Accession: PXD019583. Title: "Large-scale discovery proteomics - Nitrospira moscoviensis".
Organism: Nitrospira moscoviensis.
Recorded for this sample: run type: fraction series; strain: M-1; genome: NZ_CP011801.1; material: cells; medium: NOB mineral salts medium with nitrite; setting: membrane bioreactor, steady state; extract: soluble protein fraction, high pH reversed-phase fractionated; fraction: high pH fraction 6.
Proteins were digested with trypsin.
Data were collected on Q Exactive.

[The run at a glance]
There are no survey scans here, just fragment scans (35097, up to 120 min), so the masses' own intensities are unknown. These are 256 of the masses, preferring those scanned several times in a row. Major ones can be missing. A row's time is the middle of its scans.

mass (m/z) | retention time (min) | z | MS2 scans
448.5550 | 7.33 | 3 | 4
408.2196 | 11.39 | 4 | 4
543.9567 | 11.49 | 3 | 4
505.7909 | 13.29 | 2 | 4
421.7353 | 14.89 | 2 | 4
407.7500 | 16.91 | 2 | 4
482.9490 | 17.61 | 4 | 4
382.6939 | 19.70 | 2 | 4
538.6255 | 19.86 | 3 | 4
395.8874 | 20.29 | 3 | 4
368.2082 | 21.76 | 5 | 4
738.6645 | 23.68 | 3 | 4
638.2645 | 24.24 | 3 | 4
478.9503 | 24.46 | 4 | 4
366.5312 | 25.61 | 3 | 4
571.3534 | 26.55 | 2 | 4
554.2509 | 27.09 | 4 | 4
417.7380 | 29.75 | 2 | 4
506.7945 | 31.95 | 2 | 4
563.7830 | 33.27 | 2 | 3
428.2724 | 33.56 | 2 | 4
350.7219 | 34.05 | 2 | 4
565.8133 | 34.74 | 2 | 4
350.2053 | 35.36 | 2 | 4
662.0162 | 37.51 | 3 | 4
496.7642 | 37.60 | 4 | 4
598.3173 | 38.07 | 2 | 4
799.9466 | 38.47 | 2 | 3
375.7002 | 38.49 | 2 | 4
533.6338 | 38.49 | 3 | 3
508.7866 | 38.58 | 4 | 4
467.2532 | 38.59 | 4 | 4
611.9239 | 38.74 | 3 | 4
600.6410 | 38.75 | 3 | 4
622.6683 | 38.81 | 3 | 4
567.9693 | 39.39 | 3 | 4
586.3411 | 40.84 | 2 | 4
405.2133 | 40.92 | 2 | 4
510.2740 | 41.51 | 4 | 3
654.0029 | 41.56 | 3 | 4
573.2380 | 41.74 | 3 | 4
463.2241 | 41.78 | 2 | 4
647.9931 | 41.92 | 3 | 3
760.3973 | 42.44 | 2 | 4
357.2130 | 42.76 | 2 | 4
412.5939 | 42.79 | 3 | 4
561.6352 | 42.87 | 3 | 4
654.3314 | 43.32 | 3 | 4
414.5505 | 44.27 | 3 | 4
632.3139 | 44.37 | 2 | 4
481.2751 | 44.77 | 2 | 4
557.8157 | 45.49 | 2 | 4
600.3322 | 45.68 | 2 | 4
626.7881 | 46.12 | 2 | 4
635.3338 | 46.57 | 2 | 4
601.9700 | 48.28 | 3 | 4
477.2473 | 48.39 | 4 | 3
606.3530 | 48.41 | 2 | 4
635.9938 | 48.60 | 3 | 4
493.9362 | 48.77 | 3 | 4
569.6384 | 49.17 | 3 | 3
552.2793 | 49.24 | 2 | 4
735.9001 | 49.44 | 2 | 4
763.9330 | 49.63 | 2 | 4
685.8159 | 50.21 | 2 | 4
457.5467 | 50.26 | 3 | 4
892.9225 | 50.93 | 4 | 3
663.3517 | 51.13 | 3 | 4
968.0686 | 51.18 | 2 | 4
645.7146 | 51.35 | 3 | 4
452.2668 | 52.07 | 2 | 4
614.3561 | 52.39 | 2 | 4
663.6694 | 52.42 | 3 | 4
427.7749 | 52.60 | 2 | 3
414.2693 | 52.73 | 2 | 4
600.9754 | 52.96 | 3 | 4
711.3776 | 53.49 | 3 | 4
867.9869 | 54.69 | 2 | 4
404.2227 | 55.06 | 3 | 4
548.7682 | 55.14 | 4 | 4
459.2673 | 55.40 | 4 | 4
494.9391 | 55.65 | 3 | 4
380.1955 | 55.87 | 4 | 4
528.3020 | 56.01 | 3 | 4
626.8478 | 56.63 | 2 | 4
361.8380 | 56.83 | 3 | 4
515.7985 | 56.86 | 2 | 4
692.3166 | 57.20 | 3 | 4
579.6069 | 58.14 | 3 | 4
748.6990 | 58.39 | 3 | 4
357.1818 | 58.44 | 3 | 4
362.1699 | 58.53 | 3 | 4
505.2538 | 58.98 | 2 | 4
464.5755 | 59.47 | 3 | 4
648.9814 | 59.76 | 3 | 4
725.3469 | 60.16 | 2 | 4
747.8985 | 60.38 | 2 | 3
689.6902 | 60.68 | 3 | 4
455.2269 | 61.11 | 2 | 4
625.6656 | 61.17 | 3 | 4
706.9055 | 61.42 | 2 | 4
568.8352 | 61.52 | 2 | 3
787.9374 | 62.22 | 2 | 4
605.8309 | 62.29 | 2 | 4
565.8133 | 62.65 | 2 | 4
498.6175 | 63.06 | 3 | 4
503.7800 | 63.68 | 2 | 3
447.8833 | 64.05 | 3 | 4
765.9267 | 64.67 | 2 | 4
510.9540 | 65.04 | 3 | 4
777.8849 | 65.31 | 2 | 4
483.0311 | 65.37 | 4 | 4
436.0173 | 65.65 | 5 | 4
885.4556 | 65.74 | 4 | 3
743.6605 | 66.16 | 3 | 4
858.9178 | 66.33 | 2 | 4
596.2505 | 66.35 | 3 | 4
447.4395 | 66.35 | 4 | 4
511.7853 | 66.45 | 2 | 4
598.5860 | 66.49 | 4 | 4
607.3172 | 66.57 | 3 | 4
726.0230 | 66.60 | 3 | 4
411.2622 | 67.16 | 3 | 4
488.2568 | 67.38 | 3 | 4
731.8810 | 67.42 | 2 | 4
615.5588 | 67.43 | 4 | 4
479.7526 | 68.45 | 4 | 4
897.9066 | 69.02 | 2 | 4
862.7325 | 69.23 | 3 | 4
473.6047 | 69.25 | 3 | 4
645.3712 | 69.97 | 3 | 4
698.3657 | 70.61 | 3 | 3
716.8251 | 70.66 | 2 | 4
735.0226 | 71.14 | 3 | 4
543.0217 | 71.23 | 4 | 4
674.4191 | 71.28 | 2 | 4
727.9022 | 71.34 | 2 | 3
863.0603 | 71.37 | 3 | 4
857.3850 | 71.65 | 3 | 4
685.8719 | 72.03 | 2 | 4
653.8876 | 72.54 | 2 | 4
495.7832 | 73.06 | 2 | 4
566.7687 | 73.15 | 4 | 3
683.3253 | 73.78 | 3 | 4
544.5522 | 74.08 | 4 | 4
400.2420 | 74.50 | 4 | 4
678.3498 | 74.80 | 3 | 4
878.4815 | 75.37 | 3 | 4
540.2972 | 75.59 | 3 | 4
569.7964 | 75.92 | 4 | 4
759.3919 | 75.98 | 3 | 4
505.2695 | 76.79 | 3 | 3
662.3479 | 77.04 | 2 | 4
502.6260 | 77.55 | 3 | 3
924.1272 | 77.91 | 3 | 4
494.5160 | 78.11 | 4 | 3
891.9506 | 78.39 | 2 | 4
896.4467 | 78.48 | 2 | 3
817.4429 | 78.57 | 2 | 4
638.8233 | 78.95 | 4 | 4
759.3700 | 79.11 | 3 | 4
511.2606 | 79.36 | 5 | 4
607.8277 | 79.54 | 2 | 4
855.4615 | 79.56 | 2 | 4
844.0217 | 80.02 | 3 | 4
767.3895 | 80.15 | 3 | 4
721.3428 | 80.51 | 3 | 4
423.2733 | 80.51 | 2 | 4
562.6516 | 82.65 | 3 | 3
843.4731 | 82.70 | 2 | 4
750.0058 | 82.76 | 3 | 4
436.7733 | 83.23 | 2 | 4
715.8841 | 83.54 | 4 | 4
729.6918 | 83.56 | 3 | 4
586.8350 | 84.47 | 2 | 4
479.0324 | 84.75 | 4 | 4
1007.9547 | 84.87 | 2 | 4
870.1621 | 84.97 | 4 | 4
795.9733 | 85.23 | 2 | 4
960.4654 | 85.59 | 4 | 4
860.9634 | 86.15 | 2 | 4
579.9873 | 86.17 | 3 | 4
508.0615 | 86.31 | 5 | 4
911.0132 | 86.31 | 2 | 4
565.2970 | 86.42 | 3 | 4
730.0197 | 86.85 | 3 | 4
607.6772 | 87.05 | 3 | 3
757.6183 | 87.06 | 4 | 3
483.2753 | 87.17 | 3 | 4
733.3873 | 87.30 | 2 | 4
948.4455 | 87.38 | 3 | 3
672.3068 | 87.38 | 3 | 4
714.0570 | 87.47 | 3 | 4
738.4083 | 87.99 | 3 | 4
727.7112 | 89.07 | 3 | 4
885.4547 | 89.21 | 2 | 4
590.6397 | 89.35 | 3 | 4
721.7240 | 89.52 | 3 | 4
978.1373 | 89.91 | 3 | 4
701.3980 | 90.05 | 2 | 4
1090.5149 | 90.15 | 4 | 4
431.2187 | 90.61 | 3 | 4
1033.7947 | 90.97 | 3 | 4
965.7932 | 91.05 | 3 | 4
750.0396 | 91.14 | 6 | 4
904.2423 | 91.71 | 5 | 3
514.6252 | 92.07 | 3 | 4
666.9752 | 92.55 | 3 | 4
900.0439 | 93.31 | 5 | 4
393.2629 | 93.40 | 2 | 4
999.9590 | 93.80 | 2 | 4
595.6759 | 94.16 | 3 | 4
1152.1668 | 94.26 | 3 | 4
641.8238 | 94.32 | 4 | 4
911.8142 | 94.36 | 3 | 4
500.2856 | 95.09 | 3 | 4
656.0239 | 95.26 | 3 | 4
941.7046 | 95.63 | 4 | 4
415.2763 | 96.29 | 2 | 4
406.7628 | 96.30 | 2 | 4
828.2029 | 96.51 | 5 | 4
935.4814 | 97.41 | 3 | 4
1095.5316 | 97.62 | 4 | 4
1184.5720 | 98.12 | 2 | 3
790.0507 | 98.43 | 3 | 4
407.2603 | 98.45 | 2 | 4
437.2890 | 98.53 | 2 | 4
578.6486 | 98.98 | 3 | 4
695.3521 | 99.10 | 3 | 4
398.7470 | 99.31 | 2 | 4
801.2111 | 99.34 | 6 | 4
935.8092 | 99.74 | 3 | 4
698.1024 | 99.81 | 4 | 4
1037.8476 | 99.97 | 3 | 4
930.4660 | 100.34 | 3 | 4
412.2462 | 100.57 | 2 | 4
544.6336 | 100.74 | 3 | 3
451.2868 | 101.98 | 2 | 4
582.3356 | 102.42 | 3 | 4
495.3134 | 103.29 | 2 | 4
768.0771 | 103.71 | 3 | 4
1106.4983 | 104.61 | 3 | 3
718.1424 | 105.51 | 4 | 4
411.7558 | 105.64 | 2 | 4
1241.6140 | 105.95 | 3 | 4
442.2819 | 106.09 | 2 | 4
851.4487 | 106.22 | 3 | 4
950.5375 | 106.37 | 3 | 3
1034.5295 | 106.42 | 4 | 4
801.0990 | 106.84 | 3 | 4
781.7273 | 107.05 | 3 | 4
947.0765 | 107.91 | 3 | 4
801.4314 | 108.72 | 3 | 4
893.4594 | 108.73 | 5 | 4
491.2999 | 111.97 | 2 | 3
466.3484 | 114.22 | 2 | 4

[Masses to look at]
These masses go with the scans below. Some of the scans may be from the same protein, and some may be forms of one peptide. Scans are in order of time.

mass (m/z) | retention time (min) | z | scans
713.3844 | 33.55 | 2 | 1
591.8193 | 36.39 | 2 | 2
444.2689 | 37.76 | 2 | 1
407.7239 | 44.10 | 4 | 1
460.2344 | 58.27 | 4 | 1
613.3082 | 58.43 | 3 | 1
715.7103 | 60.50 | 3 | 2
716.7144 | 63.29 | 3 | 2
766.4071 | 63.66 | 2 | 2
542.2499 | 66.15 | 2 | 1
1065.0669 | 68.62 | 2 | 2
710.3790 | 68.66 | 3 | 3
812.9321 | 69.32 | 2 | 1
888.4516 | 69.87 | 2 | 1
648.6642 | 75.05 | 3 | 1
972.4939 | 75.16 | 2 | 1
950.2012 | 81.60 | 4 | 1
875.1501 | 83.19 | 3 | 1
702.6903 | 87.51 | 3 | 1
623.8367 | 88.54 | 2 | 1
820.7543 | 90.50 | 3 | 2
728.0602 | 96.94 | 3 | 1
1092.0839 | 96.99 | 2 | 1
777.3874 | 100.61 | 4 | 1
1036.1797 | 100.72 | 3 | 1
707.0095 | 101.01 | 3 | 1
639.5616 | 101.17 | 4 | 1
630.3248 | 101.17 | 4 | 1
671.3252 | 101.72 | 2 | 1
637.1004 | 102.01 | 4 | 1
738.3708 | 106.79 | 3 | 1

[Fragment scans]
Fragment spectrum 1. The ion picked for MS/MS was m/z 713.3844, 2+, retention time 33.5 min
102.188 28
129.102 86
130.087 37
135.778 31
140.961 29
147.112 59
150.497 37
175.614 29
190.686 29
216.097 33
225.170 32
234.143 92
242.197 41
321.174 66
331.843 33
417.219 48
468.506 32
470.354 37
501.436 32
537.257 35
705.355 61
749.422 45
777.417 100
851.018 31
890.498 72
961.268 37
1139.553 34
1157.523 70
Best candidate: SRVFSTVINTSSK (prob. 90%)
Protein: Lipoprotein (NITMOv2_0584, A0A0K2G7W4)
Peak annotations: 129.102 -> y1-H2O, 130.087 -> y1-NH3, 147.112 -> y1, 234.143 -> y2, 321.174 -> y3, 749.422 -> a7, 777.417 -> b7, 890.498 -> b8

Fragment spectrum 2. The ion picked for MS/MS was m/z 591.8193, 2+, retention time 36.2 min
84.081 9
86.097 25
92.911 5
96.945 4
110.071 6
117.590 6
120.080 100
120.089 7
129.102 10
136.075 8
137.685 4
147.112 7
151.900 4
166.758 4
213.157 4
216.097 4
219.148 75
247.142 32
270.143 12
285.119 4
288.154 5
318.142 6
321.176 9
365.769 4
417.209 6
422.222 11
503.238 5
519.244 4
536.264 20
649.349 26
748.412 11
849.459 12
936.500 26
Best candidate: VFSTVINTSSK (prob. 99%)
Protein: Lipoprotein (NITMOv2_0584, A0A0K2G7W4)
Peak annotations: 84.081 -> Imm-K-NH3, 86.097 -> Imm-L/I, 120.080 -> Imm-F, 129.102 -> y1-H2O, 147.112 -> y1, 213.157 -> int(VI), 216.097 -> int(NT), 219.148 -> a2, 247.142 -> b2, 270.143 -> int(STV-H2O), 288.154 -> int(STV), 321.176 -> y3, 417.209 -> b4-H2O, 422.222 -> y4, 519.244 -> y5-NH3, 536.264 -> y5, 649.349 -> y6, 748.412 -> y7, 849.459 -> y8, 936.500 -> y9

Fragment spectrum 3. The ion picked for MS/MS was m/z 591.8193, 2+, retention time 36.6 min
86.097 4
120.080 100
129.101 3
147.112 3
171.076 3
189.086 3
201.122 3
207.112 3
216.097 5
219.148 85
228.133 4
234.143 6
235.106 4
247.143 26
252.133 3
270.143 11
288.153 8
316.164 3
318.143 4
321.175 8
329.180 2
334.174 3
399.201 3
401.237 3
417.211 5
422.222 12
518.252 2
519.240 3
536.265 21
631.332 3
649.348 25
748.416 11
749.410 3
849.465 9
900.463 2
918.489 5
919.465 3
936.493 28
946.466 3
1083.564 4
The same precursor as scan 2 and at about the same time. Recurring here: scan 2's y1, y3, y4, y5, y6, y7, y8 and y9.
Best candidate: VFSTVINTSSK (prob. 99%)
Protein: Lipoprotein (NITMOv2_0584, A0A0K2G7W4)
Peak annotations: 86.097 -> Imm-L/I, 120.080 -> Imm-F, 129.101 -> y1-H2O, 147.112 -> y1, 171.076 -> int(ST-H2O), 189.086 -> int(ST), 201.122 -> int(TV), 207.112 -> int(FS-CO), 216.097 -> int(NT), 219.148 -> a2, 228.133 -> int(IN), 234.143 -> y2, 235.106 -> int(FS), 247.143 -> b2, 270.143 -> int(STV-H2O), 288.153 -> int(STV), 316.164 -> b3-H2O, 321.175 -> y3, 329.180 -> int(INT), 334.174 -> b3, 401.237 -> int(STVI), 417.211 -> b4-H2O, 422.222 -> y4, 518.252 -> y5-H2O, 519.240 -> y5-NH3, 536.265 -> y5, 631.332 -> y6-H2O, 649.348 -> y6, 748.416 -> y7, 849.465 -> y8, 918.489 -> y9-H2O, 919.465 -> y9-NH3, 936.493 -> y9, 1083.564 -> y10

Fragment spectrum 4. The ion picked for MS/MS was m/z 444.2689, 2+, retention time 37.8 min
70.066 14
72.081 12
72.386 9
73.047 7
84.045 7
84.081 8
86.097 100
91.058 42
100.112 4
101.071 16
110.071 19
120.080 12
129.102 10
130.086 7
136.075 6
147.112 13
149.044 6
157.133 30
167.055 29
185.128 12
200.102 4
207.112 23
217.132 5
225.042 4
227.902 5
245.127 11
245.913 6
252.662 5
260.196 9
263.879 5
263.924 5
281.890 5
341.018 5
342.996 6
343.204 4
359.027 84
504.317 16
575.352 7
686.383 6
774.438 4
Best candidate: LAQAPFIK (prob. 99%)
Protein: ATP-dependent protease ATPase subunit HslU (hslU, A0A0K2G716)
Peak annotations: 70.066 -> Imm-P, 84.045 -> Imm-Q-NH3, 84.081 -> Imm-K-NH3, 86.097 -> Imm-L/I, 101.071 -> Imm-Q, 120.080 -> Imm-F, 129.102 -> y1-H2O, 130.086 -> y1-NH3, 147.112 -> y1, 157.133 -> a2, 185.128 -> b2, 200.102 -> int(AQ), 217.132 -> int(PF-CO), 245.127 -> int(PF), 252.662 -> y4++, 260.196 -> y2, 504.317 -> y4, 575.352 -> y5, 686.383 -> y6-NH3

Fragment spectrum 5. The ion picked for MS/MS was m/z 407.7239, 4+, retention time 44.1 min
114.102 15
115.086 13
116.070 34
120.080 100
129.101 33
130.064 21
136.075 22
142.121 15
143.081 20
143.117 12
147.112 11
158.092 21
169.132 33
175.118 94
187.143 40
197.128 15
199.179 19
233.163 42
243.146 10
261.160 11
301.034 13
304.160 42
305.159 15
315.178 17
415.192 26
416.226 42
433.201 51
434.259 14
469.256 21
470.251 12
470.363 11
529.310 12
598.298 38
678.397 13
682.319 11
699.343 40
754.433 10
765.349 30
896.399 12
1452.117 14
Best candidate: FIDKHLIAASVEER (prob. 90%)
Protein: Putative Surface antigen D15 (NITMOv2_0725, A0A0K2G862)
Peak annotations: 115.086 -> int(AA-CO), 120.080 -> Imm-F, 143.081 -> int(AA), 158.092 -> y1-NH3, 175.118 -> y1, 233.163 -> a2, 243.146 -> b2-H2O, 261.160 -> b2, 304.160 -> y2, 415.192 -> y3-H2O, 433.201 -> y3, 434.259 -> b7++, 754.433 -> b6

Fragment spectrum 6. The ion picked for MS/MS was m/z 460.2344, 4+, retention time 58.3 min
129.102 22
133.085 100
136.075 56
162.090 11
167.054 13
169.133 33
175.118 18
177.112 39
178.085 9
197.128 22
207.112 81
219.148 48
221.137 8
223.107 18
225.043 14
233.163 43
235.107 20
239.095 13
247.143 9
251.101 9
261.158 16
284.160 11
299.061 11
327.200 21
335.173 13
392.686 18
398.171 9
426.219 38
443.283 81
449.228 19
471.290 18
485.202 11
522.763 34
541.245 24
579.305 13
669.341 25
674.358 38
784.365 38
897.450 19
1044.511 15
Best candidate: SFYSPVIFIDKDHNR (prob. 99%)
Protein: Uncharacterized protein (NITMOv2_2404, A0A0K2GD74)
Peak annotations: 136.075 -> Imm-Y, 169.133 -> int(PV-CO), 175.118 -> y1, 197.128 -> int(PV), 207.112 -> a2, 223.107 -> int(YS-CO), 233.163 -> int(IF-CO), 235.107 -> b2, 251.101 -> int(YS), 261.158 -> int(IF), 284.160 -> int(SPV), 335.173 -> y5++, 392.686 -> y6++, 398.171 -> b3, 426.219 -> y3, 449.228 -> y7++, 485.202 -> b4, 522.763 -> y8++, 541.245 -> y4, 579.305 -> y9++, 669.341 -> y5, 784.365 -> y6, 897.450 -> y7, 1044.511 -> y8

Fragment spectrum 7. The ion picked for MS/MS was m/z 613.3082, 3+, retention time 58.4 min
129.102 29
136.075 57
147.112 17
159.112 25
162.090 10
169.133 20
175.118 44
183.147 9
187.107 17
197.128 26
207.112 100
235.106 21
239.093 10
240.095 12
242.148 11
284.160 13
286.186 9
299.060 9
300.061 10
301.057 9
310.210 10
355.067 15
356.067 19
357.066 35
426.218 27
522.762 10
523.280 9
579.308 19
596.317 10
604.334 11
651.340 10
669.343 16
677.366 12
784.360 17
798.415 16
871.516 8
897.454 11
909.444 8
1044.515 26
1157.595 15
Same neutral mass as scan 6, at another charge and at about the same time. The peaks in common include that scan's y1, y3, y5, y6, y7, y8, y8++ and y9++.
Best candidate: SFYSPVIFIDKDHNR (prob. 99%)
Protein: Uncharacterized protein (NITMOv2_2404, A0A0K2GD74)
Peak annotations: 136.075 -> Imm-Y, 169.133 -> int(PV-CO), 175.118 -> y1, 197.128 -> int(PV), 207.112 -> a2, 235.106 -> b2, 284.160 -> int(SPV), 310.210 -> int(PVI), 426.218 -> y3, 522.762 -> y8++, 579.308 -> y9++, 651.340 -> y5-H2O, 669.343 -> y5, 677.366 -> y11++, 784.360 -> y6, 897.454 -> y7, 1044.515 -> y8, 1157.595 -> y9

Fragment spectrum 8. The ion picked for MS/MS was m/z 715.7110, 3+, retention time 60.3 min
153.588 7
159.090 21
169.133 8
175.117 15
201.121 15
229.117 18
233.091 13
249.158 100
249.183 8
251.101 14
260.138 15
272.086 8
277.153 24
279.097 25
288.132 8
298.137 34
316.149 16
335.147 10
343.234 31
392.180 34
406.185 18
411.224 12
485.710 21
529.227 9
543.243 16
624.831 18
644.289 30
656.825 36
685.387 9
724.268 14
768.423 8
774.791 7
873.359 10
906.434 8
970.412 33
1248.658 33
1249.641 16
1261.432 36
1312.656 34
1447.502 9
Best candidate: YLDLSIKPPSAQM[Oxidation]AAAEPVK (prob. 90%)
Protein: Lipoprotein (NITMOv2_0584, A0A0K2G7W4)
Peak annotations: 249.158 -> a2, 277.153 -> b2, 298.137 -> int(AEP), 316.149 -> int(DLS), 343.234 -> y3, 392.180 -> b3, 624.831 -> y13-CH4SO++, 656.825 -> y13++, 685.387 -> y7, 768.423 -> y15-H2O++, 1248.658 -> y13-CH4SO, 1312.656 -> y13

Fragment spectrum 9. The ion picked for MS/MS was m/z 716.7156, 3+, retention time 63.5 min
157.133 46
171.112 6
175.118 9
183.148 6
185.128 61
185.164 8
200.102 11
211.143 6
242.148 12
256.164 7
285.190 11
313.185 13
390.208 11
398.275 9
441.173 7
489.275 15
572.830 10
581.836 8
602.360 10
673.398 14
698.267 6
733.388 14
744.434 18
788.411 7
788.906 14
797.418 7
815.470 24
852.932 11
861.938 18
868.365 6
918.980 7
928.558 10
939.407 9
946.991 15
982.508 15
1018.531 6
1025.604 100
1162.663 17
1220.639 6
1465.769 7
Best candidate: LAAGLEQSSEHPLAAAIVSGAR (prob. 99%)
Protein: P-type copper-exporting ATPase (actP, A0A0K2GE73)
Peak annotations: 157.133 -> a2, 171.112 -> int(GL), 175.118 -> y1, 183.148 -> int(PL-CO), 185.128 -> b2, 200.102 -> int(AAG), 211.143 -> int(PL), 242.148 -> int(AGL), 256.164 -> b3, 285.190 -> a4, 313.185 -> b4, 390.208 -> y4, 441.173 -> int(SSEH), 489.275 -> y5, 572.830 -> y12-H2O++, 581.836 -> y12++, 602.360 -> y6, 673.398 -> y7, 733.388 -> y15++, 744.434 -> y8, 788.411 -> y16-H2O++, 788.906 -> y16-NH3++, 797.418 -> y16++, 815.470 -> y9, 852.932 -> y17-H2O++, 861.938 -> y17++, 928.558 -> y10, 946.991 -> y19++, 982.508 -> y20++, 1025.604 -> y11, 1162.663 -> y12, 1465.769 -> y15

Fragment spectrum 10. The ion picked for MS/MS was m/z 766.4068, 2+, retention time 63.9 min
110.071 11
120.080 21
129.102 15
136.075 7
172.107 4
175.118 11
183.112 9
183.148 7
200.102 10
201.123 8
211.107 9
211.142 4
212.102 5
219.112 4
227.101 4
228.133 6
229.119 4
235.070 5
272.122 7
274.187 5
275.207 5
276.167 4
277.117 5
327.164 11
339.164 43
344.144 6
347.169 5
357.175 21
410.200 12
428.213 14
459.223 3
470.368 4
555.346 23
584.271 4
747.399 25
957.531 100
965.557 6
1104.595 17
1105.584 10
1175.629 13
Best candidate: EVQAFPIPSVSTTR (prob. 99%)
Protein: Putative Surface antigen D15 (NITMOv2_0725, A0A0K2G862)
Peak annotations: 120.080 -> Imm-F, 172.107 -> int(QA-CO), 175.118 -> y1, 183.148 -> int(PI-CO), 200.102 -> int(QA), 201.123 -> a2, 211.107 -> b2-H2O, 211.142 -> int(PI), 219.112 -> int(AF), 228.133 -> int(VQ), 229.119 -> b2, 276.167 -> y2, 339.164 -> b3-H2O, 347.169 -> int(QAF), 357.175 -> b3, 410.200 -> b4-H2O, 428.213 -> b4, 747.399 -> y7, 957.531 -> y9, 1104.595 -> y10, 1175.629 -> y11

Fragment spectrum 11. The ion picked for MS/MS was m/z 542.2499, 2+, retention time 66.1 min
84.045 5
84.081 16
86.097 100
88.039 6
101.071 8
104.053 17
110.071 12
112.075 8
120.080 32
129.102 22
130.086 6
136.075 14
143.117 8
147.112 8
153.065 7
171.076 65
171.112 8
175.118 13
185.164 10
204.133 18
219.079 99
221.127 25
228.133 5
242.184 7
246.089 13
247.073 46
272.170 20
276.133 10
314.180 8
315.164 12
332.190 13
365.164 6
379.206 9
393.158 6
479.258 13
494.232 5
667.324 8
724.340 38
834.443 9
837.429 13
Best candidate: DMLGGMFQGK (prob. 99%)
Protein: ATP-dependent protease ATPase subunit HslU (hslU, A0A0K2G716)
Peak annotations: 84.045 -> Imm-Q-NH3, 84.081 -> Imm-K-NH3, 86.097 -> Imm-L/I, 88.039 -> a1, 101.071 -> Imm-Q, 104.053 -> Imm-M, 120.080 -> Imm-F, 129.102 -> y1-H2O, 130.086 -> y1-NH3, 143.117 -> int(LG-CO), 147.112 -> y1, 171.112 -> int(LG), 204.133 -> y2, 219.079 -> a2, 228.133 -> int(LGG), 246.089 -> int(GGM), 247.073 -> b2, 276.133 -> int(FQ), 314.180 -> y3-H2O, 315.164 -> y3-NH3, 332.190 -> y3, 393.158 -> int(GGMF), 479.258 -> y4, 667.324 -> y6, 724.340 -> y7, 837.429 -> y8

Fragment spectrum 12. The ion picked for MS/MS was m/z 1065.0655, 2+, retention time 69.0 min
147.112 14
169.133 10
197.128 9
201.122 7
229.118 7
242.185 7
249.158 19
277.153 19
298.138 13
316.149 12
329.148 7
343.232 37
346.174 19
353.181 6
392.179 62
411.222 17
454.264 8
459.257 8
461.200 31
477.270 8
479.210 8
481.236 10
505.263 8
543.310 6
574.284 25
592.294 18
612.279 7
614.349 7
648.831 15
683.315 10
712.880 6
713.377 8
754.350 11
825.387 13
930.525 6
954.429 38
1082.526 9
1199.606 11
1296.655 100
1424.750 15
Compared with scan 8, this peptide measures about 15.99 Da lighter. Shared peaks include that scan's b2, b3 and y3. Shifted by that mass, divided by the ion's charge: that scan's y13 to 1296.655, y13++ to 648.831.
Best candidate: YLDLSIKPPSAQMAAAEPVK (prob. 99%)
Protein: Lipoprotein (NITMOv2_0584, A0A0K2G7W4)
Peak annotations: 147.112 -> y1, 169.133 -> int(PV-CO), 197.128 -> int(PV), 201.122 -> int(LS), 229.118 -> int(LD), 242.185 -> int(IK), 249.158 -> a2, 277.153 -> b2, 298.138 -> int(AEP), 316.149 -> int(DLS), 343.232 -> y3, 353.181 -> int(PPSA), 392.179 -> b3, 454.264 -> y4-H2O, 477.270 -> a4, 481.236 -> int(PPSAQ), 505.263 -> b4, 543.310 -> y5, 574.284 -> b5-H2O, 592.294 -> b5, 612.279 -> int(PPSAQM), 614.349 -> y6, 648.831 -> y13++, 712.880 -> y14++, 713.377 -> y14++ isotope, 930.525 -> b8, 1199.606 -> y12, 1296.655 -> y13, 1424.750 -> y14

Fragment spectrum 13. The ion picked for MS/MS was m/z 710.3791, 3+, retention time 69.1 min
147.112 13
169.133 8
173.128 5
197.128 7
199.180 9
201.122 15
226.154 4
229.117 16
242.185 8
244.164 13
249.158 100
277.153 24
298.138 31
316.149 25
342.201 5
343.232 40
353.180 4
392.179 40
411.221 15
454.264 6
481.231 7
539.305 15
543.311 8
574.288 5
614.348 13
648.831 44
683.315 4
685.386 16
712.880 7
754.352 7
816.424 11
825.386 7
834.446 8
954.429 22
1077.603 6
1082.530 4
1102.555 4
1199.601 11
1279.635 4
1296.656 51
The same neutral mass as scan 12, in a different charge state and at about the same time. The peaks in common include scan 12's y1, y3, y5, y6, y12, y13, y13++ and y14++.
Best candidate: YLDLSIKPPSAQMAAAEPVK (prob. 99%)
Protein: Lipoprotein (NITMOv2_0584, A0A0K2G7W4)
Peak annotations: 147.112 -> y1, 169.133 -> int(PV-CO), 173.128 -> int(LS-CO), 197.128 -> int(PV), 201.122 -> int(LS), 226.154 -> int(KP), 229.117 -> int(LD), 242.185 -> int(IK), 249.158 -> a2, 277.153 -> b2, 298.138 -> int(AEP), 316.149 -> int(DLS), 342.201 -> int(LDL), 343.232 -> y3, 353.180 -> int(PPSA), 392.179 -> b3, 454.264 -> y4-H2O, 543.311 -> y5, 574.288 -> b5-H2O, 614.348 -> y6, 648.831 -> y13++, 685.386 -> y7, 712.880 -> y14++, 816.424 -> y8, 1102.555 -> y11, 1199.601 -> y12, 1279.635 -> y13-NH3, 1296.656 -> y13

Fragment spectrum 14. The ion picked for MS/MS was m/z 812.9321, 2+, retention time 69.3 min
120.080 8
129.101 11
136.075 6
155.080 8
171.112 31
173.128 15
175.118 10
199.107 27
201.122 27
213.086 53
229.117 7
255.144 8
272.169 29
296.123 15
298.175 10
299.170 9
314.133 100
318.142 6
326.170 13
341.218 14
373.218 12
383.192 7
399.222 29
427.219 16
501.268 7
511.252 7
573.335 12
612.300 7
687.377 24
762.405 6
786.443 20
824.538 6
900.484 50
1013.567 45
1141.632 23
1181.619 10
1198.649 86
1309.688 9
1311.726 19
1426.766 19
Best candidate: TPDIGQLNVNSLTPR (prob. 99%)
Protein: ATP-dependent protease ATPase subunit HslU (hslU, A0A0K2G716)
Peak annotations: 171.112 -> a2, 173.128 -> int(SL-CO), 175.118 -> y1, 199.107 -> b2, 201.122 -> int(SL), 213.086 -> int(PD), 229.117 -> int(DI), 255.144 -> y2-NH3, 272.169 -> y2, 296.123 -> b3-H2O, 299.170 -> int(IGQ), 314.133 -> b3, 326.170 -> int(PDI), 373.218 -> y3, 383.192 -> int(PDIG), 399.222 -> a4, 427.219 -> b4, 511.252 -> int(PDIGQ), 573.335 -> y5, 612.300 -> b6, 687.377 -> y6, 762.405 -> y14++, 786.443 -> y7, 900.484 -> y8, 1013.567 -> y9, 1141.632 -> y10, 1181.619 -> y11-NH3, 1198.649 -> y11, 1311.726 -> y12, 1426.766 -> y13

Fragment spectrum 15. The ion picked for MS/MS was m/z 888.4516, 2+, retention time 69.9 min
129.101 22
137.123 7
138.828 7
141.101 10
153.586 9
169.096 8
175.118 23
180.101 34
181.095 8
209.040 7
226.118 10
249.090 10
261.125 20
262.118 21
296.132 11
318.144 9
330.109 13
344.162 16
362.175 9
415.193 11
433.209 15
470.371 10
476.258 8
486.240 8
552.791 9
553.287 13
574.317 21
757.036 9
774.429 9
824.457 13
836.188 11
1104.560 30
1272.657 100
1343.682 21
Best candidate: LM[Oxidation]TAAPAPGFAESDLLR (prob. 90%)
Protein: P-type copper-exporting ATPase (actP, A0A0K2GE73)
Peak annotations: 141.101 -> int(AP-CO), 169.096 -> int(AP), 175.118 -> y1, 226.118 -> int(APG), 249.090 -> int(M[Oxidation]T), 261.125 -> b2, 344.162 -> b3-H2O, 362.175 -> b3, 415.193 -> b4-H2O, 433.209 -> b4, 486.240 -> b5-H2O, 552.791 -> y10++, 1104.560 -> y10, 1272.657 -> y12, 1343.682 -> y13

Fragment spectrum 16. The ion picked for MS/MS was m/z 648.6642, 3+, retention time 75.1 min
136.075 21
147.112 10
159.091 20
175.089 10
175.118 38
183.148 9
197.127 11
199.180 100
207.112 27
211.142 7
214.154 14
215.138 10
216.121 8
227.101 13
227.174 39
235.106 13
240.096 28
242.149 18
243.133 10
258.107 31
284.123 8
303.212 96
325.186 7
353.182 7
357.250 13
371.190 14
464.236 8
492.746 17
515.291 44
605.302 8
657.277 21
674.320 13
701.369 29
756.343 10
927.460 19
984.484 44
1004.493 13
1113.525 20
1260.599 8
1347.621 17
Best candidate: LLEQISFEGPEWPDKR (prob. 99%)
Protein: ATP-dependent protease ATPase subunit HslU (hslU, A0A0K2G716)
Peak annotations: 159.091 -> Imm-W, 175.118 -> y1, 199.180 -> a2, 207.112 -> int(SF-CO), 214.154 -> int(QI-CO), 215.138 -> int(LE-CO), 227.101 -> int(PE), 227.174 -> b2, 235.106 -> int(SF), 240.096 -> int(EQ-H2O), 242.149 -> int(QI), 243.133 -> int(LE), 258.107 -> int(EQ), 284.123 -> int(EGP), 303.212 -> y2, 353.182 -> int(LEQ-H2O), 371.190 -> int(LEQ), 464.236 -> y7++, 492.746 -> y8++, 515.291 -> y4, 674.320 -> y11++, 701.369 -> y5, 927.460 -> y7, 984.484 -> y8, 1113.525 -> y9, 1260.599 -> y10, 1347.621 -> y11

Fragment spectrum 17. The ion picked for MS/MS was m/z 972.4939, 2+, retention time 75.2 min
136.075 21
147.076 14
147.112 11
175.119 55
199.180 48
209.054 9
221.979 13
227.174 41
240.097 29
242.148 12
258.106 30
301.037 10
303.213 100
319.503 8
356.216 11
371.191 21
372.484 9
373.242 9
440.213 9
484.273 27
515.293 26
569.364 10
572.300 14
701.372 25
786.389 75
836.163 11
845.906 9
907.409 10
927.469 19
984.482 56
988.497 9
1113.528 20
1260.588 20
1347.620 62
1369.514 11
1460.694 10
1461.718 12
The same neutral mass as scan 16, at another charge and at about the same time. The peaks in common include scan 16's y2, y4, y5, y7, y8, y9, y10 and y11.
Best candidate: LLEQISFEGPEWPDKR (prob. 99%)
Protein: ATP-dependent protease ATPase subunit HslU (hslU, A0A0K2G716)
Peak annotations: 175.119 -> y1, 199.180 -> a2, 227.174 -> b2, 240.097 -> int(EQ-H2O), 242.148 -> int(QI), 258.106 -> int(EQ), 303.213 -> y2, 356.216 -> b3, 371.191 -> int(LEQ), 484.273 -> b4, 515.293 -> y4, 701.372 -> y5, 786.389 -> y13-NH3++, 927.469 -> y7, 984.482 -> y8, 1113.528 -> y9, 1260.588 -> y10, 1347.620 -> y11, 1460.694 -> y12

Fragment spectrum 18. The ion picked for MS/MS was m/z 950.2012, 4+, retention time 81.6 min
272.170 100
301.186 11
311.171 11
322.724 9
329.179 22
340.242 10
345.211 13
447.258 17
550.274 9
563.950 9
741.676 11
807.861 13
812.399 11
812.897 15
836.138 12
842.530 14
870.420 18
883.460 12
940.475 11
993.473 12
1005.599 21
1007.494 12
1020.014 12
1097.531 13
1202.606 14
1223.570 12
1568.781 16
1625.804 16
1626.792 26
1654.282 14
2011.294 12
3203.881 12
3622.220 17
Best candidate: no peptide assigned

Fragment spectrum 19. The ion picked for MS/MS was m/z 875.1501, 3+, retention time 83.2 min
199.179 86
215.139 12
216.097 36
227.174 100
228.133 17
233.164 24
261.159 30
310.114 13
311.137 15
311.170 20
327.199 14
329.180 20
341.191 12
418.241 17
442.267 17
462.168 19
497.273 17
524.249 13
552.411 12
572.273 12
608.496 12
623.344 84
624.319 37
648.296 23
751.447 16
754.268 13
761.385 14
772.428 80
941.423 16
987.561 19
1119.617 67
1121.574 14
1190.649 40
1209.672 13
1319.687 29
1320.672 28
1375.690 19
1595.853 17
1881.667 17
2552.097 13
Best candidate: ILISQLGGVFYIEAPEAAKPHIEK (prob. 90%)
Protein: Uncharacterized protein (NITMOv2_2404, A0A0K2GD74)
Peak annotations: 199.179 -> a2, 216.097 -> int(SQ), 227.174 -> b2, 228.133 -> int(LGG), 311.137 -> int(FY), 311.170 -> int(ISQ-H2O), 327.199 -> int(LGGV), 329.180 -> int(ISQ), 442.267 -> int(LISQ), 497.273 -> int(PEAAK), 623.344 -> y5, 751.447 -> y6, 1119.617 -> y10, 1190.649 -> y11, 1319.687 -> y12, 1595.853 -> y14

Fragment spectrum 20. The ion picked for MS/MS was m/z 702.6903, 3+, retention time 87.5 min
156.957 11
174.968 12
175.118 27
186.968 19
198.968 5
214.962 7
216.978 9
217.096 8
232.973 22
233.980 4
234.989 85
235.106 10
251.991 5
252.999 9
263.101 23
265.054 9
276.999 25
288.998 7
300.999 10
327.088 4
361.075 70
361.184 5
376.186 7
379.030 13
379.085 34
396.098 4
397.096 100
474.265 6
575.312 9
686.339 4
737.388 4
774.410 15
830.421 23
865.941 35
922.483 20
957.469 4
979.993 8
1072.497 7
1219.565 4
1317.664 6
Best candidate: FDIAGERPGEFIAQTLADR (prob. 99%)
Protein: Lipoprotein (NITMOv2_0584, A0A0K2G7W4)
Peak annotations: 175.118 -> y1, 235.106 -> a2, 263.101 -> b2, 361.184 -> y3, 376.186 -> b3, 474.265 -> y4, 575.312 -> y5, 686.339 -> y6-NH3, 737.388 -> y13++, 774.410 -> y7, 830.421 -> y15++, 865.941 -> y16++, 922.483 -> y17++, 957.469 -> b18-H2O++, 979.993 -> y18++, 1072.497 -> b10, 1219.565 -> b11, 1317.664 -> y12

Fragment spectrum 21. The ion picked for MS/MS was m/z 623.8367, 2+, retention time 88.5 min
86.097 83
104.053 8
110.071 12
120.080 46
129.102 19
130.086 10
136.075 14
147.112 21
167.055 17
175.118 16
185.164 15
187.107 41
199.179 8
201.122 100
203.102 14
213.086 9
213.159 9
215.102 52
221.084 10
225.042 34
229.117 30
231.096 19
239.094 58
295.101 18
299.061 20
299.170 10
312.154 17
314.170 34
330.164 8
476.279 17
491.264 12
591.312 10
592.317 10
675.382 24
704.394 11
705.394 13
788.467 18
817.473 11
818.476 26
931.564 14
Best candidate: DLTELAINMVK (prob. 99%)
Protein: ATP-dependent protease ATPase subunit HslU (hslU, A0A0K2G716)
Peak annotations: 86.097 -> Imm-L/I, 104.053 -> Imm-M, 129.102 -> y1-H2O, 130.086 -> y1-NH3, 147.112 -> y1, 201.122 -> a2, 229.117 -> b2, 299.170 -> int(AIN), 312.154 -> b3-H2O, 330.164 -> b3, 491.264 -> y4, 675.382 -> y6, 788.467 -> y7
Probably co-isolated: DVVILLDSITR [z=2] - 175.118 -> y1, 215.102 -> b2, 314.170 -> b3, 476.279 -> y4, 704.394 -> y6, 817.473 -> y7

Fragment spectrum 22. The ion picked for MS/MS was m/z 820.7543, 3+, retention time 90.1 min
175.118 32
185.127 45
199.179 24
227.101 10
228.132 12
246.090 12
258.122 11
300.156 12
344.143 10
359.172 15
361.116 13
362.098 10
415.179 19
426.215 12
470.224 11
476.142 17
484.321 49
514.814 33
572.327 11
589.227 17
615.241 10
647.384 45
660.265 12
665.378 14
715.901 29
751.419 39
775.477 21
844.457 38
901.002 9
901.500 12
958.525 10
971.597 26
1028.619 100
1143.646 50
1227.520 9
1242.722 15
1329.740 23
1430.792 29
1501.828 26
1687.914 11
Best candidate: no confident match

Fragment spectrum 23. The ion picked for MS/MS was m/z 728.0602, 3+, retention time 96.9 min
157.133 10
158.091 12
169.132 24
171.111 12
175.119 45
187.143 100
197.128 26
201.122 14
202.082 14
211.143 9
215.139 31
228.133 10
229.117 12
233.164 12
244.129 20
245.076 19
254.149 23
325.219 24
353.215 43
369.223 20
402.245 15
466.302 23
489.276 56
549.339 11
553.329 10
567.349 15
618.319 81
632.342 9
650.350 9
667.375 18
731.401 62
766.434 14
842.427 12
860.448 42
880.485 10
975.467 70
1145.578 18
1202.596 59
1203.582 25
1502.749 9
Best candidate: TLPVGVISNVGGLDELESNLR (prob. 99%)
Protein: ATP-dependent protease ATPase subunit HslU (hslU, A0A0K2G716)
Peak annotations: 158.091 -> y1-NH3, 171.111 -> int(GL), 175.119 -> y1, 187.143 -> a2, 197.128 -> b2-H2O, 201.122 -> int(IS), 202.082 -> int(SN), 211.143 -> int(LP), 215.139 -> b2, 228.133 -> int(NL), 229.117 -> int(LD), 245.076 -> int(DE), 254.149 -> int(PVG), 353.215 -> int(PVGV), 402.245 -> y3, 466.302 -> int(PVGVI), 489.276 -> y4, 549.339 -> b6-H2O, 567.349 -> b6, 618.319 -> y5, 731.401 -> y6, 842.427 -> y7-H2O, 860.448 -> y7, 975.467 -> y8, 1145.578 -> y10, 1202.596 -> y11, 1502.749 -> y14

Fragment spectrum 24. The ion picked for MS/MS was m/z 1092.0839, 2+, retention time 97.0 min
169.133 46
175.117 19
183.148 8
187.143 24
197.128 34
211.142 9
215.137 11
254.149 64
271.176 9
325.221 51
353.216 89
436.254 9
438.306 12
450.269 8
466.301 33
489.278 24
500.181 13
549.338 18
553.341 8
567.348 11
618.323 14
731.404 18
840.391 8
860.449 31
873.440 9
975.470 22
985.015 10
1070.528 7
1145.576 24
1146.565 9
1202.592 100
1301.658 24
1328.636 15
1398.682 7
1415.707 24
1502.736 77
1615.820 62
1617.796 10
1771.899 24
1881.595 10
Best candidate: TLPVGVISNVGGLDELESNLR at M+1 (prob. 99%)
Protein: ATP-dependent protease ATPase subunit HslU (hslU, A0A0K2G716)
Peak annotations: 175.117 -> y1, 183.148 -> int(LP-CO), 187.143 -> a2, 197.128 -> b2-H2O, 211.142 -> int(LP), 215.137 -> b2, 254.149 -> int(PVG), 271.176 -> y2-NH3, 353.216 -> int(PVGV), 450.269 -> b5-H2O, 466.301 -> int(PVGVI), 489.278 -> y4, 549.338 -> b6-H2O, 567.348 -> b6, 618.323 -> y5, 731.404 -> y6, 860.449 -> y7, 975.470 -> y8, 1070.528 -> y9-H2O, 1145.576 -> y10, 1202.592 -> y11, 1301.658 -> y12, 1398.682 -> y13-NH3, 1415.707 -> y13, 1502.736 -> y14, 1615.820 -> y15, 1771.899 -> y17

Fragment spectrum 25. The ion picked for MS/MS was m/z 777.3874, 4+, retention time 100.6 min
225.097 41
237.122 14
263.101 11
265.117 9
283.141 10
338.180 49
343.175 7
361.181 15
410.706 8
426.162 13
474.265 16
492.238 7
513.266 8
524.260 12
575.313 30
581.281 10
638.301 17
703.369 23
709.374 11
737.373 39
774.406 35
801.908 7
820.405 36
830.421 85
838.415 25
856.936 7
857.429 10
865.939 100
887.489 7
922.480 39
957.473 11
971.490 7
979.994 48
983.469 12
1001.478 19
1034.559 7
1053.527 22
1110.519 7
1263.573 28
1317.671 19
Against scan 20, this peptide measures about 1000.47 Da heavier. Recurring here: that scan's y4, y5, y7, y12, y15++, y16++, y17++ and y18++. Moved by the same mass: scan 20's b2 to 1263.573 (b11 here).
Best candidate: SHLWGGVTYFDIAGERPGEFIAQTLADR (prob. 99%)
Protein: Lipoprotein (NITMOv2_0584, A0A0K2G7W4)
Peak annotations: 225.097 -> b2, 237.122 -> int(TY-CO), 263.101 -> int(FD), 265.117 -> int(TY), 338.180 -> b3, 361.181 -> y3, 410.706 -> b8-H2O++, 426.162 -> int(YFD), 474.265 -> y4, 492.238 -> b9-H2O++, 524.260 -> b4, 575.313 -> y5, 581.281 -> b5, 638.301 -> b6, 703.369 -> y6, 709.374 -> a7, 737.373 -> b7, 774.406 -> y7, 801.908 -> y14++, 820.405 -> b8-H2O, 830.421 -> y15++, 838.415 -> b8, 856.936 -> y16-H2O++, 857.429 -> y16-NH3++, 865.939 -> y16++, 887.489 -> y8, 922.480 -> y17++, 971.490 -> y18-NH3++, 979.994 -> y18++, 983.469 -> b9-H2O, 1001.478 -> b9, 1034.559 -> y9, 1053.527 -> y19++, 1110.519 -> b20++, 1263.573 -> b11, 1317.671 -> y12

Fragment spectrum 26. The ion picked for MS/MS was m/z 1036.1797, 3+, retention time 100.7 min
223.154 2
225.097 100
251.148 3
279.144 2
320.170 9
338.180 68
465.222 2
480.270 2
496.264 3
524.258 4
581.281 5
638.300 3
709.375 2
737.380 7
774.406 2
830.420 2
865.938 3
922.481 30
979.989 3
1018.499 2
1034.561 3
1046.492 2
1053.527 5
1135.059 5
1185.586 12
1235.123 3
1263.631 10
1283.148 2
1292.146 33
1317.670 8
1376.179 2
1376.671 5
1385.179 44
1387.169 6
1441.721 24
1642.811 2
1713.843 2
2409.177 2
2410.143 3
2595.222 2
Same neutral mass as scan 25, at another charge and at about the same time. Shared peaks include scan 25's y7, y9, y12, y15++, y16++, y17++, y18++ and y19++.
Best candidate: SHLWGGVTYFDIAGERPGEFIAQTLADR (prob. 99%)
Protein: Lipoprotein (NITMOv2_0584, A0A0K2G7W4)
Peak annotations: 223.154 -> int(HL-CO), 225.097 -> b2, 251.148 -> int(HL), 320.170 -> b3-H2O, 338.180 -> b3, 496.264 -> a4, 524.258 -> b4, 581.281 -> b5, 638.300 -> b6, 774.406 -> y7, 830.420 -> y15++, 865.938 -> y16++, 922.481 -> y17++, 979.989 -> y18++, 1034.561 -> y9, 1053.527 -> y19++, 1135.059 -> y20++, 1185.586 -> y21++, 1235.123 -> y22++, 1263.631 -> y23++, 1292.146 -> y24++, 1317.670 -> y12, 1376.179 -> y25-H2O++, 1376.671 -> b12, 1385.179 -> y25++, 1441.721 -> y26++, 1642.811 -> y15-NH3, 1713.843 -> y16-NH3

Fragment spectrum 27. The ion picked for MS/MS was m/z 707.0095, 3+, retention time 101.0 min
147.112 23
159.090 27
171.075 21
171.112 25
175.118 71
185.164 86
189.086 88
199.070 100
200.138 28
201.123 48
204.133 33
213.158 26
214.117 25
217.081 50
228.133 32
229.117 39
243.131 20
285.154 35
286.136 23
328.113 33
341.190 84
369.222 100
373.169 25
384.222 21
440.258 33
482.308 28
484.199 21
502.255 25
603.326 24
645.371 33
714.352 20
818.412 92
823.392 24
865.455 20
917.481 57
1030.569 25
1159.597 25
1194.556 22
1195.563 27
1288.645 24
Best candidate: DTESGLDLEELVSQYVHGK (prob. 99%)
Protein: Putative ABC transporter, periplasmic binding component, ATP-dependent toluene efflux transporter (yrbD, A0A0K2G8H8)
Peak annotations: 147.112 -> y1, 171.112 -> int(GL), 185.164 -> int(LV-CO), 189.086 -> a2, 199.070 -> b2-H2O, 201.123 -> int(LD-CO), 204.133 -> y2, 213.158 -> int(LV), 217.081 -> b2, 229.117 -> int(LD), 243.131 -> int(LE), 286.136 -> int(GLD), 328.113 -> b3-H2O, 341.190 -> y3, 373.169 -> int(SGLD), 440.258 -> y4, 603.326 -> y5, 714.352 -> y6-NH3, 818.412 -> y7, 917.481 -> y8, 1030.569 -> y9, 1159.597 -> y10, 1288.645 -> y11

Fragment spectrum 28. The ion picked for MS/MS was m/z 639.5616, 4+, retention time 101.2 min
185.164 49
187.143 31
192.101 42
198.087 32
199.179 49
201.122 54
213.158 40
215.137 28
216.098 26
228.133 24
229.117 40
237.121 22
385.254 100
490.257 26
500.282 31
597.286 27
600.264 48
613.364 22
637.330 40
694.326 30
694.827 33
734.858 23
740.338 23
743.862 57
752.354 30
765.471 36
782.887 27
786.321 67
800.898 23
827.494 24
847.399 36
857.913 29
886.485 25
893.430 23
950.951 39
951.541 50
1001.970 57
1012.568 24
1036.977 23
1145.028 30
Best candidate: VAPAGSATDADIVITGVVQDFSANAK and a calcium ion in place of two protons (+37.947 Da), position not fixed by the fragments (prob. 40%)
Protein: Lipoprotein (NITMOv2_0584, A0A0K2G7W4), if the peptide is right
Peak annotations: 198.087 -> int(AGS-H2O), 201.122 -> y2-NH3, 216.098 -> int(AGS), 237.121 -> y5-NH3++, 490.257 -> y5, 637.330 -> y6, 694.326 -> y13++, 694.827 -> y13++ isotope, 734.858 -> y14-H2O++, 743.862 -> y14++, 752.354 -> b9-H2O, 857.913 -> y16++, 893.430 -> y17++, 950.951 -> y18++, 1036.977 -> y20++

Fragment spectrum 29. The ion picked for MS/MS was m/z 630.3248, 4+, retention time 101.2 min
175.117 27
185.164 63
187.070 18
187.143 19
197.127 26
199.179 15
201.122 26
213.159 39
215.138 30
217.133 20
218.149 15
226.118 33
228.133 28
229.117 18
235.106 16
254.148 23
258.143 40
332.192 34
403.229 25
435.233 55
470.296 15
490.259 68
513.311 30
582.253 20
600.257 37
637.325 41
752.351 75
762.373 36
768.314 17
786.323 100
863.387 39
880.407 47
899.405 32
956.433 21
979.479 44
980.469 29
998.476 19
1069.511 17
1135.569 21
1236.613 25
Best candidate: VAPAGSATDADIVITGVVQDFSANAK at M+1 (prob. 90%)
Protein: Lipoprotein (NITMOv2_0584, A0A0K2G7W4)
Peak annotations: 201.122 -> y2-NH3, 218.149 -> y2, 226.118 -> int(PAG), 258.143 -> int(TGV), 332.192 -> y3, 403.229 -> y4, 490.259 -> y5, 637.325 -> y6, 752.351 -> y7, 863.387 -> y8-NH3, 880.407 -> y8, 956.433 -> b11, 979.479 -> y9, 1069.511 -> b12, 1135.569 -> y11, 1236.613 -> y12

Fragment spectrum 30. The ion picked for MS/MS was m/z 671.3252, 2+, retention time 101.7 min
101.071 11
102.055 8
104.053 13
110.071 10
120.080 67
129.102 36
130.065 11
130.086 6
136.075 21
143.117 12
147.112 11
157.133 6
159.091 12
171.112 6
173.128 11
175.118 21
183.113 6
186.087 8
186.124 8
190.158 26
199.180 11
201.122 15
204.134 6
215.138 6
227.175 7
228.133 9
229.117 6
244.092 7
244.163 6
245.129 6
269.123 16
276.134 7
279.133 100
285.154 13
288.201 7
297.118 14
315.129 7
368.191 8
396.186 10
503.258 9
Best candidate: EGGAVFAGLNFPY (prob. 90%)
Protein: Putative Surface antigen D15 (NITMOv2_0725, A0A0K2G862)
Peak annotations: 102.055 -> a1, 120.080 -> Imm-F, 136.075 -> Imm-Y, 143.117 -> int(AV-CO), 171.112 -> int(AV), 186.087 -> int(GGA), 228.133 -> int(LN), 244.092 -> b3, 245.129 -> int(FP), 276.134 -> int(FAG), 279.133 -> y2, 285.154 -> int(GLN), 297.118 -> b4-H2O, 315.129 -> b4, 396.186 -> b5-H2O

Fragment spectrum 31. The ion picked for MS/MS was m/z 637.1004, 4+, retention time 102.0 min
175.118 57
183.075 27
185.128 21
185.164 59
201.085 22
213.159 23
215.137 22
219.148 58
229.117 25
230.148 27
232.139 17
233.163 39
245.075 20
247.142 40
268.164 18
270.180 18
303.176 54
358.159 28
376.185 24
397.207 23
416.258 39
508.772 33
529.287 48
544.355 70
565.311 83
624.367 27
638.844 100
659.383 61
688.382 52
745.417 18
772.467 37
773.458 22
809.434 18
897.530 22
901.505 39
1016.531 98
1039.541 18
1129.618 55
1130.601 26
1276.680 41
Best candidate: EAITKVEQTGIVFLDEIDKIAGR (prob. 99%)
Protein: ATP-dependent protease ATPase subunit HslU (hslU, A0A0K2G716)
Peak annotations: 175.118 -> y1, 183.075 -> b2-H2O, 185.128 -> int(AI), 185.164 -> int(IV-CO), 201.085 -> b2, 213.159 -> int(IV), 215.137 -> int(IT), 219.148 -> int(VF-CO), 229.117 -> int(VE), 230.148 -> int(TK), 232.139 -> y2, 245.075 -> int(DE), 247.142 -> int(VF), 270.180 -> int(GIV), 303.176 -> y3, 358.159 -> int(LDE), 376.185 -> int(FLD), 397.207 -> b4-H2O, 416.258 -> y4, 508.772 -> y9++, 544.355 -> y5, 565.311 -> y10++, 624.367 -> b6-H2O, 638.844 -> y11++, 659.383 -> y6, 688.382 -> y12++, 772.467 -> y7, 901.505 -> y8, 1016.531 -> y9, 1039.541 -> b10-H2O, 1129.618 -> y10, 1276.680 -> y11

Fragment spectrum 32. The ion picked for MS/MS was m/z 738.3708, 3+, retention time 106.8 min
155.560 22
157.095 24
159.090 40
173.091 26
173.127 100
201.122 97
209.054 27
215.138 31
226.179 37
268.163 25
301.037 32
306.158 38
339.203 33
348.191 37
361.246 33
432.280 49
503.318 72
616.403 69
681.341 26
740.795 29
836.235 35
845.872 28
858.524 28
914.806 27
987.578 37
Best candidate: TVFWFSEDDVEELLAATLK (prob. 99%)
Protein: Lipoprotein (NITMOv2_0584, A0A0K2G7W4)
Peak annotations: 159.090 -> Imm-W, 173.091 -> int(AT), 173.127 -> a2, 201.122 -> b2, 215.138 -> int(TL), 348.191 -> b3, 361.246 -> y3, 432.280 -> y4, 503.318 -> y5, 616.403 -> y6, 681.341 -> b5, 858.524 -> y8, 987.578 -> y9

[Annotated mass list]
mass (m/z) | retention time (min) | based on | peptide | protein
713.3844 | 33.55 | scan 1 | SRVFSTVINTSSK | Lipoprotein (A0A0K2G7W4)
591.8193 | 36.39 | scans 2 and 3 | VFSTVINTSSK | Lipoprotein (A0A0K2G7W4)
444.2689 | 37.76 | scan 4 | LAQAPFIK | hslU
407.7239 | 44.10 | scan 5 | FIDKHLIAASVEER | Putative Surface antigen D15 (A0A0K2G862)
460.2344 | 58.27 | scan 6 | SFYSPVIFIDKDHNR | Uncharacterized protein (A0A0K2GD74)
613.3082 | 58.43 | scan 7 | SFYSPVIFIDKDHNR | Uncharacterized protein (A0A0K2GD74)
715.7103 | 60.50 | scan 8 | YLDLSIKPPSAQM[Oxidation]AAAEPVK | Lipoprotein (A0A0K2G7W4)
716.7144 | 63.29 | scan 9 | LAAGLEQSSEHPLAAAIVSGAR | actP
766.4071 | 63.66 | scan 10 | EVQAFPIPSVSTTR | Putative Surface antigen D15 (A0A0K2G862)
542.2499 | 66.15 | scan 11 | DMLGGMFQGK | hslU
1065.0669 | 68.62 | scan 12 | YLDLSIKPPSAQMAAAEPVK | Lipoprotein (A0A0K2G7W4)
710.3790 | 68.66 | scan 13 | YLDLSIKPPSAQMAAAEPVK | Lipoprotein (A0A0K2G7W4)
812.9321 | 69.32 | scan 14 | TPDIGQLNVNSLTPR | hslU
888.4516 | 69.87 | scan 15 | LM[Oxidation]TAAPAPGFAESDLLR | actP
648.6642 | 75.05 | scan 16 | LLEQISFEGPEWPDKR | hslU
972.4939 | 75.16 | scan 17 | LLEQISFEGPEWPDKR | hslU
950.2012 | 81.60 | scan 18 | unknown | -
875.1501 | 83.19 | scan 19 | ILISQLGGVFYIEAPEAAKPHIEK | Uncharacterized protein (A0A0K2GD74)
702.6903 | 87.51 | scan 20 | FDIAGERPGEFIAQTLADR | Lipoprotein (A0A0K2G7W4)
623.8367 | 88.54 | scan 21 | DLTELAINMVK | hslU
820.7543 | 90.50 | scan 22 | unknown | -
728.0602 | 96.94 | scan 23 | TLPVGVISNVGGLDELESNLR | hslU
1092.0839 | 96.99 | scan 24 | TLPVGVISNVGGLDELESNLR at M+1 | hslU
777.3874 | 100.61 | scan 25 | SHLWGGVTYFDIAGERPGEFIAQTLADR | Lipoprotein (A0A0K2G7W4)
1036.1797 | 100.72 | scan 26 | SHLWGGVTYFDIAGERPGEFIAQTLADR | Lipoprotein (A0A0K2G7W4)
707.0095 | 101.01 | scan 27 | DTESGLDLEELVSQYVHGK | yrbD
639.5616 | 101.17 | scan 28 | VAPAGSATDADIVITGVVQDFSANAK with a calcium ion in place of two protons (+37.947 Da) (unlocalised) (only a guess) | Lipoprotein (A0A0K2G7W4), if the peptide is right
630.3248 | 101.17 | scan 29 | VAPAGSATDADIVITGVVQDFSANAK at M+1 | Lipoprotein (A0A0K2G7W4)
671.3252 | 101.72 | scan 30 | EGGAVFAGLNFPY | Putative Surface antigen D15 (A0A0K2G862)
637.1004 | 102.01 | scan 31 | EAITKVEQTGIVFLDEIDKIAGR | hslU
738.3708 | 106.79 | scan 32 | TVFWFSEDDVEELLAATLK | Lipoprotein (A0A0K2G7W4)

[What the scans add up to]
- Scans 1, 2, 3, 8, 12, 13, 20, 25, 26, 29 and 32: 7 peptides of Lipoprotein (NITMOv2_0584, A0A0K2G7W4). These scans cover residues 29-48, 68-95, 110-148 and 173-191 of its 212 residues. Scan 28 may belong here too.
- Scans 4, 11, 14, 16, 17, 21, 23, 24 and 31: 7 peptides of ATP-dependent protease ATPase subunit HslU (hslU, A0A0K2G716). These scans cover residues 5-19, 85-92, 114-124, 202-232, 264-286 and 424-439 of its 465 residues.
- Scans 5, 10 and 30: 3 peptides of Putative Surface antigen D15 (NITMOv2_0725, A0A0K2G862). These scans cover residues 29-42, 310-323 and 388-400 of its 400 residues.
- Scans 6, 7 and 19: 2 peptides of Uncharacterized protein (NITMOv2_2404, A0A0K2GD74). These scans cover residues 28-66 of its 109 residues.
- Scans 9 and 15: 2 peptides of P-type copper-exporting ATPase (actP, A0A0K2GE73). These scans cover residues 598-636 of its 897 residues.